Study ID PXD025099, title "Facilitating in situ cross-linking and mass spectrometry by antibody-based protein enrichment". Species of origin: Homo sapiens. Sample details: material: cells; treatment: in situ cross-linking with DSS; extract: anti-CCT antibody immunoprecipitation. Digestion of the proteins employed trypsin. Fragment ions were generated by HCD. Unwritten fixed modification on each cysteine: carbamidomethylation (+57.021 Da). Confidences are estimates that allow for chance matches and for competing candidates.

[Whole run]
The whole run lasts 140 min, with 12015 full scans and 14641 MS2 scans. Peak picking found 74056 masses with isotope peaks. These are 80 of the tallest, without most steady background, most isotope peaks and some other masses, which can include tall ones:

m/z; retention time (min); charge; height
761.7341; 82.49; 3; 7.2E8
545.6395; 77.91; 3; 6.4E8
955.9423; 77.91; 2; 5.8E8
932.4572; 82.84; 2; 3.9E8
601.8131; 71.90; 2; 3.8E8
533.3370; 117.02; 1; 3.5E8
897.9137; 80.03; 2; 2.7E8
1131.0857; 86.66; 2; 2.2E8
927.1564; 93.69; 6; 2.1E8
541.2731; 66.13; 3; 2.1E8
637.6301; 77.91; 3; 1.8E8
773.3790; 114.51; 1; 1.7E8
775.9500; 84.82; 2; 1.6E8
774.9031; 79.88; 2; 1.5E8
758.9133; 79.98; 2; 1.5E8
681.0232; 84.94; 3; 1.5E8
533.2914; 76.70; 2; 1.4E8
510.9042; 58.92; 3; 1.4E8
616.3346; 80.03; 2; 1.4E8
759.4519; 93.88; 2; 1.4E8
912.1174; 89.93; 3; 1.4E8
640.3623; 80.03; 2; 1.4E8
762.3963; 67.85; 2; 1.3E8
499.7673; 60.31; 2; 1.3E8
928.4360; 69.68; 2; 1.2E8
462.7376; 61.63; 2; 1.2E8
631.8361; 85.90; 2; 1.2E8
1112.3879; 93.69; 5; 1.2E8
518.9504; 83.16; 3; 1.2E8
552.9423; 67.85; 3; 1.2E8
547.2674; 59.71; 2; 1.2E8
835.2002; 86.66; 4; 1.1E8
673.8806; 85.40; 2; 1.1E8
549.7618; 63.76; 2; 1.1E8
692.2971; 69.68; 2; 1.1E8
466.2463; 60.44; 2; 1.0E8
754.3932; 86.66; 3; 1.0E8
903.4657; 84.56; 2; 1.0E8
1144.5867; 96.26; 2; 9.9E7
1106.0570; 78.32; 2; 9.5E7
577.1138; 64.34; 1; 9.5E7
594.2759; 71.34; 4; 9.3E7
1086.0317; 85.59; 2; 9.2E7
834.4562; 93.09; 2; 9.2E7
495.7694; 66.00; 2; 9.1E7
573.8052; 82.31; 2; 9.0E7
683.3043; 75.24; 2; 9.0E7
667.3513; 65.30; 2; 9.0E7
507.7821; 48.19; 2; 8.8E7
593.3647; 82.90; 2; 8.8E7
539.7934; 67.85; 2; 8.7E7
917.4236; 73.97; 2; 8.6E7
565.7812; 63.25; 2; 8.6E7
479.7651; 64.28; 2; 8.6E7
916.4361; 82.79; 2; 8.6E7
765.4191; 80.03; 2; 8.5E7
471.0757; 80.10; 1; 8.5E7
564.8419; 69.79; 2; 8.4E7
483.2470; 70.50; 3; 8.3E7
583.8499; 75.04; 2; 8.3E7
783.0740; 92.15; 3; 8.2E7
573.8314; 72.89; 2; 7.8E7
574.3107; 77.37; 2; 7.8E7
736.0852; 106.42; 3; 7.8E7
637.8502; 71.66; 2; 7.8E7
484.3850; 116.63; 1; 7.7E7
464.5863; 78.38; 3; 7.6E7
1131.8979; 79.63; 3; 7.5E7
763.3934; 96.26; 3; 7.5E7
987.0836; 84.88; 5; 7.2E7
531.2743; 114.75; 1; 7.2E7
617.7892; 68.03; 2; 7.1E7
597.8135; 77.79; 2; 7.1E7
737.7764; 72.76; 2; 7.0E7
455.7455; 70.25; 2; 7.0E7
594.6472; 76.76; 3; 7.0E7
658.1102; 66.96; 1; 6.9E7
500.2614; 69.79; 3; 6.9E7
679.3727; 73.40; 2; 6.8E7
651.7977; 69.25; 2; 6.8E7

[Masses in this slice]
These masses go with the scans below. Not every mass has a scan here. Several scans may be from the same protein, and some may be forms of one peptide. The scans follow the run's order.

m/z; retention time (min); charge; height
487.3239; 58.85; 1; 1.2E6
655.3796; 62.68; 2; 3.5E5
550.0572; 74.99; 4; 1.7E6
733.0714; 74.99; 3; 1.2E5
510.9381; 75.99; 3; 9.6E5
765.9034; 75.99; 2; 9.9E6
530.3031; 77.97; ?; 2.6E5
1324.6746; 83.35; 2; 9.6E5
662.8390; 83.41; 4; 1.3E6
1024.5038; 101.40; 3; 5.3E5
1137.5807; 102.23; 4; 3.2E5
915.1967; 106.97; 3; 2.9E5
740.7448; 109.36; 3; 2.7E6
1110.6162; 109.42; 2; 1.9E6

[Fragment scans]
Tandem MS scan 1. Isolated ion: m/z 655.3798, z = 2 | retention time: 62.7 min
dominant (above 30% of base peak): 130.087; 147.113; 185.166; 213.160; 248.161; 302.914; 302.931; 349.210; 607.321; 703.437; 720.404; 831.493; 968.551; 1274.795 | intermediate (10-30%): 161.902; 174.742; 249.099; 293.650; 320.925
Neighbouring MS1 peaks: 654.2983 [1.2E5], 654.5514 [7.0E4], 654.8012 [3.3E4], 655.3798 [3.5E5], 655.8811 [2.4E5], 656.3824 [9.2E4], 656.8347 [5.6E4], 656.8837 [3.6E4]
Labelled peaks:
147.113,y1 +K
248.161,y2 +T
349.210,y3 +T
703.437,y6 +LLQ
831.493,y7 +Q
968.551,y8 +H
213.160,b2 +VL
607.321,b5 +EHQ
720.404,b6 +L
130.087,y1-NH3
185.166,a2
Hits:
* VLEHQLLQTTK - 99%
Protein: Thioredoxin domain-containing protein 9 (TXNDC9, O14530)

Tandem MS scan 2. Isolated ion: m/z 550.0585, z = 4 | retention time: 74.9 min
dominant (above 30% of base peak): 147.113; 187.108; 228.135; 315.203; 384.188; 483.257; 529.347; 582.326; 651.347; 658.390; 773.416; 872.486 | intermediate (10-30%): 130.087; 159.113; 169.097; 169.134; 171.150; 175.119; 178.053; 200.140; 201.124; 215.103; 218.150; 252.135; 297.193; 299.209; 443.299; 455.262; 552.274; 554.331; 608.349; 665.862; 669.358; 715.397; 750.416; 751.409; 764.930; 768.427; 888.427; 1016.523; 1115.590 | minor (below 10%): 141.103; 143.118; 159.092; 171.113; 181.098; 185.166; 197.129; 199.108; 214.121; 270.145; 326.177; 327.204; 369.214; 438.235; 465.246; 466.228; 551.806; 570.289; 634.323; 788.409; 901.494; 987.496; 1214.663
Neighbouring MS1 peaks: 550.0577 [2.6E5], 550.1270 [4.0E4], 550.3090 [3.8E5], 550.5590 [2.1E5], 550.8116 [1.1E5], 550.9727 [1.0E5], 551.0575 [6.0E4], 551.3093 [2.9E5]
Labelled peaks:
147.113,y1 +K
218.150,y2 +A
315.203,y3 +P
443.299,y4 +K
551.806,y9²⁺
608.349,y10²⁺ +L
665.862,y11²⁺ +D
715.397,y12²⁺ +V
764.930,y13²⁺ +V
197.129,b2 +VP
369.214,b4 +TA
483.257,b5 +N
582.326,b6 +V
669.358,b7 +S
768.427,b8 +V
130.087,y1-NH3
200.140,y2-H2O
201.124,y2-NH3
297.193,y3-H2O
554.331,y5-H2O
465.246,b5-H2O
466.228,b5-NH3
651.347,b7-H2O
750.416,b8-H2O
169.134,a2
455.262,a5
141.103,int. PA-CO
159.113,int. VS-CO
169.097,int. PA
171.113,int. PT-CO
181.098,int. PT-H2O
187.108,int. VS
199.108,int. PT
214.121,int. NV
215.103,int. VD
252.135,int. PTA-H2O
270.145,int. PTA
384.188,int. PTAN
570.289,int. PTANVS
Hits:
* VPTANVSVVDLTCRLEKPAK - 95%
Protein: Glyceraldehyde-3-phosphate dehydrogenase (GAPDH, P04406)

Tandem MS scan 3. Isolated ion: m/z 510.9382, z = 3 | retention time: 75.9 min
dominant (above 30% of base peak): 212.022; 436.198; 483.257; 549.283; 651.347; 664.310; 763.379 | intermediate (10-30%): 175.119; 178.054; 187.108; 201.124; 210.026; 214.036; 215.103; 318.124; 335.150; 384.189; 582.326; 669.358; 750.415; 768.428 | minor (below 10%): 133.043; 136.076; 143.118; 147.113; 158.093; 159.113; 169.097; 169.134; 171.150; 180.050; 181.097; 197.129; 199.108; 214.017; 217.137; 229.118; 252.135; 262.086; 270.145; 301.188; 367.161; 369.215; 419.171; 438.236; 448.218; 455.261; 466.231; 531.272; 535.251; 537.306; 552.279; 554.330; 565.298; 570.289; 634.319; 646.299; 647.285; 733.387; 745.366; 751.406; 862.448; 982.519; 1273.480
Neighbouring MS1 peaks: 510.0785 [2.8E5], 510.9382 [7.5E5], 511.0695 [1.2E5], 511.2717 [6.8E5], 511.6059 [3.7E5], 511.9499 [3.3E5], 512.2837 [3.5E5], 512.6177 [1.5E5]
Compared with scan 2, the neutral mass is about 666.41 Da lighter. Shared peaks include that scan's b2, b4, b5, b6, b7 and b8.
Labelled peaks:
175.119,y1 +R
335.150,y2 +C
436.198,y3 +T
549.283,y4 +L
664.310,y5 +D
763.379,y6 +V
862.448,y7 +V
197.129,b2 +VP
369.215,b4 +TA
483.257,b5 +N
582.326,b6 +V
669.358,b7 +S
768.428,b8 +V
982.519,b10 +VD
158.093,y1-NH3
318.124,y2-NH3
419.171,y3-NH3
531.272,y4-H2O
646.299,y5-H2O
647.285,y5-NH3
745.366,y6-H2O
466.231,b5-NH3
565.298,b6-NH3
651.347,b7-H2O
750.415,b8-H2O
751.406,b8-NH3
169.134,a2
455.261,a5
554.330,a6
159.113,int. VS-CO
169.097,int. VS-H2O
181.097,int. PT-H2O
187.108,int. VS
199.108,int. PT
201.124,int. DL-CO
215.103,int. VD
229.118,int. DL
252.135,int. PTA-H2O
262.086,int. TC
270.145,int. PTA
384.189,int. PTAN
570.289,int. PTANVS
133.043,C(cam) immonium
Hits:
* VPTANVSVVDLTCR - 98%
Protein: Glyceraldehyde-3-phosphate dehydrogenase (GAPDH, P04406)

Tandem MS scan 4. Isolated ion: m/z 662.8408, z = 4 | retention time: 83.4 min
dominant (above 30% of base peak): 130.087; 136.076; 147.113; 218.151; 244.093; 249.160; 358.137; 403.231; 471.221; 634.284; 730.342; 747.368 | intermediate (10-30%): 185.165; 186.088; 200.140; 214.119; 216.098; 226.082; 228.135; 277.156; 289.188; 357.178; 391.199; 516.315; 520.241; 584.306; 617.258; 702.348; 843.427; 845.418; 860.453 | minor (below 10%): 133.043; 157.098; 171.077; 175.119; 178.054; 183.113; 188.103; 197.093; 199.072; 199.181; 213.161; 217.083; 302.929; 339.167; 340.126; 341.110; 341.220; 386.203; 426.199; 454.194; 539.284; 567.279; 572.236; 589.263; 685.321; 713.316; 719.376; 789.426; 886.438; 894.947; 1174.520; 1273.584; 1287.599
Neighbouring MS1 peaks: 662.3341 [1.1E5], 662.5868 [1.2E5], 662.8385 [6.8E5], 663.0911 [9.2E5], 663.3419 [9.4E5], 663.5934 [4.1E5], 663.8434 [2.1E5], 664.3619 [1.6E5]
Labelled peaks:
147.113,y1 +K
218.151,y2 +A
289.188,y3 +A
403.231,y4 +N
516.315,y5 +I
789.426,y7 +CL
845.418,y15²⁺
894.947,y16²⁺ +V
277.156,b2 +YI
391.199,b3 +N
520.241,b4 +E
634.284,b5 +N
747.368,b6 +L
860.453,b7 +I
130.087,y1-NH3
200.140,y2-H2O
386.203,y4-NH3
617.258,b5-NH3
730.342,b6-NH3
843.427,b7-NH3
249.160,a2
719.376,a6
185.165,int. IV-CO
186.088,int. NA
188.103,int. NT-CO
199.072,int. TD-H2O
213.161,int. IV
214.119,int. VN
216.098,int. NT
217.083,int. TD
226.082,int. NE-H2O
228.135,int. IN
244.093,int. NE
339.167,int. INE-H2O
340.126,int. NEN-H2O
341.220,int. NLI
357.178,int. INE
358.137,int. NEN
471.221,int. INEN
133.043,C(cam) immonium
136.076,Y immonium
Hits:
* YINENLIVNTDELGRDCLINAAK - 99%
Protein: T-complex protein 1 subunit alpha (TCP1, P17987)

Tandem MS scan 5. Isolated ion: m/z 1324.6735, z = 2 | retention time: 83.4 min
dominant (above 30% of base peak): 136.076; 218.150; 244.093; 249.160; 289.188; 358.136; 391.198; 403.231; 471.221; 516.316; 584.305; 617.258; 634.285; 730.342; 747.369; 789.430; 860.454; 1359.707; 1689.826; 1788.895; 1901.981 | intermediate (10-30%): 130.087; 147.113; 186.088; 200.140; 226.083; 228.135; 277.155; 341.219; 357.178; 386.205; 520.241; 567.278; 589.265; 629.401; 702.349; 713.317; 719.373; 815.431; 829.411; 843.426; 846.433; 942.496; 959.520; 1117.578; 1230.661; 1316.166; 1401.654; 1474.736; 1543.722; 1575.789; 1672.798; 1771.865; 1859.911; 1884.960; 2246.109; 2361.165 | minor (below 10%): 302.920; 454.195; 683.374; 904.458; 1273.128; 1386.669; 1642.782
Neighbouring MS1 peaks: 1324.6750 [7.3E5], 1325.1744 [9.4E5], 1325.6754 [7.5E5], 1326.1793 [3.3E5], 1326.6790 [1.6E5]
Same neutral mass as scan 4, at another charge and at about the same time. The peaks in common include scan 4's b6, b7, y1, y2, y3, y4, y5 and y7.
Labelled peaks:
147.113,y1 +K
218.150,y2 +A
289.188,y3 +A
403.231,y4 +N
516.316,y5 +I
629.401,y6 +L
789.430,y7 +C
904.458,y8 +D
1117.578,y10 +GR
1230.661,y11 +L
1359.707,y12 +E
1474.736,y13 +D
1575.789,y14 +T
1689.826,y15 +N
1788.895,y16 +V
1901.981,y17 +I
277.155,b2 +YI
391.198,b3 +N
520.241,b4 +E
634.285,b5 +N
747.369,b6 +L
860.454,b7 +I
959.520,b8 +V
1859.911,b16
2246.109,b19 +CLI
130.087,y1-NH3
200.140,y2-H2O
386.205,y4-NH3
1672.798,y15-NH3
1771.865,y16-NH3
1884.960,y17-NH3
617.258,b5-NH3
730.342,b6-NH3
843.426,b7-NH3
942.496,b8-NH3
1401.654,b12-NH3
249.160,a2
719.373,a6
1316.166,precursor-NH3²⁺
186.088,int. NA
226.083,int. NE-H2O
228.135,int. IN
244.093,int. NE
341.219,int. NLI
357.178,int. INE
358.136,int. NEN
471.221,int. INEN
136.076,Y immonium
Hits:
* YINENLIVNTDELGRDCLINAAK - 99%
Protein: T-complex protein 1 subunit alpha (TCP1, P17987)

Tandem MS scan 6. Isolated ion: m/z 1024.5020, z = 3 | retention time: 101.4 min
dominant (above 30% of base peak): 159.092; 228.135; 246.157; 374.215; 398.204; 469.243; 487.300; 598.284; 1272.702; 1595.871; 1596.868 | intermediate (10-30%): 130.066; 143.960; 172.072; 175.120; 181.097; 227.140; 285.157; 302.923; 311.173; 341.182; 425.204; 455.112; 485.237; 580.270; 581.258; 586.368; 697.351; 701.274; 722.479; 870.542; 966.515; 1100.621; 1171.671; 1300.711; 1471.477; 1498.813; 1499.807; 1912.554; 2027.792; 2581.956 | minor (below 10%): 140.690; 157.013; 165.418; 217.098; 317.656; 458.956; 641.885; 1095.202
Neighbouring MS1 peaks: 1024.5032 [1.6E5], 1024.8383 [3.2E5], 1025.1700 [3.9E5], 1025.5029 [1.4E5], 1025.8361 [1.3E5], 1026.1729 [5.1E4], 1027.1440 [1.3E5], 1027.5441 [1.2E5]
Labelled peaks:
175.120,y1 +R
1498.813,y13
1595.871,y14 +P
227.140,b2 +(+42.01)-AL
341.182,b3 +N
398.204,b4 +G
469.243,b5 +A
598.284,b6 +E
697.351,b7 +V
580.270,b6-H2O
581.258,b6-NH3
172.072,int. NG
228.135,int. LN
285.157,int. LNG
425.204,int. EPPT
159.092,W immonium
1499.807,y13 M+1
1596.868,y14 M+1
Hits:
* (+42.01)-ALNGAEVDDFSWEPPTEAETKVLQARR - 90%
Protein: Protein ZNRD2 (ZNRD2, O60232)

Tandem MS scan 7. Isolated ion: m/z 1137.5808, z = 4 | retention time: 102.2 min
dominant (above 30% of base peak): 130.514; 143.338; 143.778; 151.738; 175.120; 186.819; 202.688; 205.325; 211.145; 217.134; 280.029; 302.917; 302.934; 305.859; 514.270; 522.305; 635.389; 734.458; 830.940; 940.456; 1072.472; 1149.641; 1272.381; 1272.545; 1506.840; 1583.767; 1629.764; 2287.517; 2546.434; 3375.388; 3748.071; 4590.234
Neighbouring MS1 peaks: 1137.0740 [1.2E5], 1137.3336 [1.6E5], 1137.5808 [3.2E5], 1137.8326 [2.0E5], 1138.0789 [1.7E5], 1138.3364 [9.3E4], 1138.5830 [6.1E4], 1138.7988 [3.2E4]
Labelled peaks:
175.120,y1 +R
522.305,y4 +YAI
635.389,y5 +I
734.458,y6 +V
1149.641,y9 +TQW
1506.840,y12 +PFL
1583.767,b14
Hits:
* NKDNQDKVNELDGIPLILDNCNISDSNPFLTQWVIYAIR with an M+2 precursor - 55%
Protein: Ataxin-10 (ATXN10, Q9UBB4), if the peptide is right

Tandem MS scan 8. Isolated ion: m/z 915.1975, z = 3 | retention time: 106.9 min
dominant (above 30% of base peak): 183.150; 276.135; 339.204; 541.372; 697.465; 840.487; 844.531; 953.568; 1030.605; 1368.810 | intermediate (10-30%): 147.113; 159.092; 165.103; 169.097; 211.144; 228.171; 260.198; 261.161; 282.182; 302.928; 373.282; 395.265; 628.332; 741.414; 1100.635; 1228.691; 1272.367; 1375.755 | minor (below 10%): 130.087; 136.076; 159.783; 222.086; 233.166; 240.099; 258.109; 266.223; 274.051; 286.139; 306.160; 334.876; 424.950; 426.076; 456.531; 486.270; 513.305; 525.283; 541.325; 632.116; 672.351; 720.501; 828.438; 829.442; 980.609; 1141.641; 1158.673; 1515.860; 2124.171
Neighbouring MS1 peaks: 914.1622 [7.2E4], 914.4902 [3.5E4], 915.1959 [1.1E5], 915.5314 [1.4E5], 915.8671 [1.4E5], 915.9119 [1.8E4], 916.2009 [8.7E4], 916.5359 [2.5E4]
Labelled peaks:
147.113,y1 +K
260.198,y2 +L
373.282,y3 +I
541.372,y5 +PA
697.465,y7 +GV
844.531,y8 +F
1030.605,y9 +W
1158.673,y10 +Q
1368.810,y12 +PL
1515.860,y13 +F
513.305,b5
628.332,b6 +D
741.414,b7 +L
840.487,b8 +V
953.568,b9 +I
1100.635,b10 +F
1228.691,b11 +Q
1375.755,b12 +F
130.087,y1-NH3
1141.641,y10-NH3
306.160,b6-NH3²⁺
169.097,int. PA
183.150,int. PL-CO
211.144,int. PL
233.166,int. IF-CO
258.109,int. AAD
261.161,int. IF
276.135,int. FQ
282.182,int. PAI
339.204,int. PLQ
395.265,int. PAIL
486.270,int. QFPL
525.283,int. PLQW
672.351,int. PLQWF
159.092,W immonium
Hits:
* KLEAADLVIFQFPLQWFGVPAILK - 99%
Protein: NAD(P)H dehydrogenase [quinone] 1 (NQO1, P15559)

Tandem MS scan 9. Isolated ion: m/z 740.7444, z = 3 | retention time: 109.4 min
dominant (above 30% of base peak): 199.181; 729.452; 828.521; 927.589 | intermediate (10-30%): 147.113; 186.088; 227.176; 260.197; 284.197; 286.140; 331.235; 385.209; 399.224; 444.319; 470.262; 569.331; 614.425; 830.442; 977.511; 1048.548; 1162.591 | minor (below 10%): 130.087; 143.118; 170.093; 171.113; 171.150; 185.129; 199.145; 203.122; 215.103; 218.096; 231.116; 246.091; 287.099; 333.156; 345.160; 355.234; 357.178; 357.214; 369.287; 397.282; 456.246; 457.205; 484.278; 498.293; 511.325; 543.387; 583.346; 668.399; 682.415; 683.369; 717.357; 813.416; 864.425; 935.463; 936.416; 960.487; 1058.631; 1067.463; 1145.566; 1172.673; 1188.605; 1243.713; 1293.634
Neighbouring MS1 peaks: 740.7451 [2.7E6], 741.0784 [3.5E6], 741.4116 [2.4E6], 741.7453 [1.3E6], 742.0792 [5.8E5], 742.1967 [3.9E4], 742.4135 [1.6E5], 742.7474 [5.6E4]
Labelled peaks:
147.113,y1 +K
260.197,y2 +I
331.235,y3 +A
444.319,y4 +L
543.387,y5 +V
614.425,y6 +A
729.452,y7 +D
828.521,y8 +V
927.589,y9 +V
1058.631,y10 +M
1172.673,y11 +N
1243.713,y12 +A
227.176,b2 +II
284.197,b3 +G
397.282,b4 +I
511.325,b5 +N
683.369,b7 +GD
830.442,b8 +F
977.511,b9 +F
1048.548,b10 +A
1162.591,b11 +N
1293.634,b12 +M
130.087,y1-NH3
813.416,b8-NH3
960.487,b9-NH3
1145.566,b11-NH3
199.181,a2
369.287,a4
143.118,int. IG-CO
171.113,int. IG
171.150,int. VV-CO
185.129,int. LA
186.088,int. AN
199.145,int. VV
203.122,int. MV-CO
215.103,int. VD
218.096,int. NM-CO
231.116,int. MV
246.091,int. NM
286.140,int. VDA
287.099,int. NGD
333.156,int. FAN
345.160,int. NMV
355.234,int. AVLA
385.209,int. VVDA
399.224,int. DAVL
Hits:
* IIGINGDFFANMVVDAVLAIK - 99%
Protein: T-complex protein 1 subunit alpha (TCP1, P17987)

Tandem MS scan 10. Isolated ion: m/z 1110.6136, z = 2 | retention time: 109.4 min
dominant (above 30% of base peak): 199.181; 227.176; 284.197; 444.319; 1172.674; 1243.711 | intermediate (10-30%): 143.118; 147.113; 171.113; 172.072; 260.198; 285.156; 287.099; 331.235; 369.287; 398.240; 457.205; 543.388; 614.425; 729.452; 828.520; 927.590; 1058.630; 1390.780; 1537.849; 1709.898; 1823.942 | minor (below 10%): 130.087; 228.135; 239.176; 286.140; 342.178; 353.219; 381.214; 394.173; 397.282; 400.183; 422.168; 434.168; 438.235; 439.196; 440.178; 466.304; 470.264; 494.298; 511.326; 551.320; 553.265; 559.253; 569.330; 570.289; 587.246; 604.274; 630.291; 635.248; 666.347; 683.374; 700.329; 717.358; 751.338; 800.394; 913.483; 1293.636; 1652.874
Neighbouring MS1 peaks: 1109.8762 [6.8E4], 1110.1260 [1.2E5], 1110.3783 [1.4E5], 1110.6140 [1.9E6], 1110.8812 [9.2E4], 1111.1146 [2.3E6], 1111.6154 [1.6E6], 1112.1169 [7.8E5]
The same neutral mass as scan 9, in a different charge state and at about the same time. The peaks in common include scan 9's y5, y6, y7, y8, y9, y10, y11 and y12.
Labelled peaks:
147.113,y1 +K
260.198,y2 +I
331.235,y3 +A
444.319,y4 +L
543.388,y5 +V
614.425,y6 +A
729.452,y7 +D
828.520,y8 +V
927.590,y9 +V
1058.630,y10 +M
1172.674,y11 +N
1243.711,y12 +A
1390.780,y13 +F
1537.849,y14 +F
1652.874,y15 +D
1709.898,y16 +G
1823.942,y17 +N
227.176,b2 +II
284.197,b3 +G
397.282,b4 +I
511.326,b5 +N
683.374,b7 +GD
1293.636,b12
130.087,y1-NH3
494.298,b5-NH3
551.320,b6-NH3
666.347,b7-NH3
199.181,a2
369.287,a4
143.118,int. IG-CO
171.113,int. IG
172.072,int. NG
228.135,int. IN
285.156,int. GIN
286.140,int. VDA
287.099,int. NGD
342.178,int. GING
398.240,int. IGIN
400.183,int. INGD
434.168,int. NGDF
Hits:
* IIGINGDFFANMVVDAVLAIK - 99%
Protein: T-complex protein 1 subunit alpha (TCP1, P17987)

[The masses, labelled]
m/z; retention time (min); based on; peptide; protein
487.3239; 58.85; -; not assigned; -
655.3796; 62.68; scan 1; VLEHQLLQTTK; TXNDC9
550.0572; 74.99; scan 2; VPTANVSVVDLTCRLEKPAK; GAPDH
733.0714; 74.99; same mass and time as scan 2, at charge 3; VPTANVSVVDLTCRLEKPAK; GAPDH
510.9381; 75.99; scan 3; VPTANVSVVDLTCR; GAPDH
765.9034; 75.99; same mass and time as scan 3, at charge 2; VPTANVSVVDLTCR; GAPDH
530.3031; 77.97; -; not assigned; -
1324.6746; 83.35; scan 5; YINENLIVNTDELGRDCLINAAK; TCP1
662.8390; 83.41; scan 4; YINENLIVNTDELGRDCLINAAK; TCP1
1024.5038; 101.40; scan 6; (+42.01)-ALNGAEVDDFSWEPPTEAETKVLQARR; ZNRD2
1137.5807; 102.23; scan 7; NKDNQDKVNELDGIPLILDNCNISDSNPFLTQWVIYAIR with an M+2 precursor (uncertain); ATXN10, if the peptide is right
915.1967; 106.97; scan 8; KLEAADLVIFQFPLQWFGVPAILK; NQO1
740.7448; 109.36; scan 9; IIGINGDFFANMVVDAVLAIK; TCP1
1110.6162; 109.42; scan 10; IIGINGDFFANMVVDAVLAIK; TCP1

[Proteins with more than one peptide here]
- Scans 2 and 3: 2 peptides of Glyceraldehyde-3-phosphate dehydrogenase (GAPDH, P04406). These scans cover residues 235-254 of its 335 residues.
- Scans 4, 5, 9 and 10: 2 peptides of T-complex protein 1 subunit alpha (TCP1, P17987). These scans cover residues 131-153 and 160-180 of its 556 residues.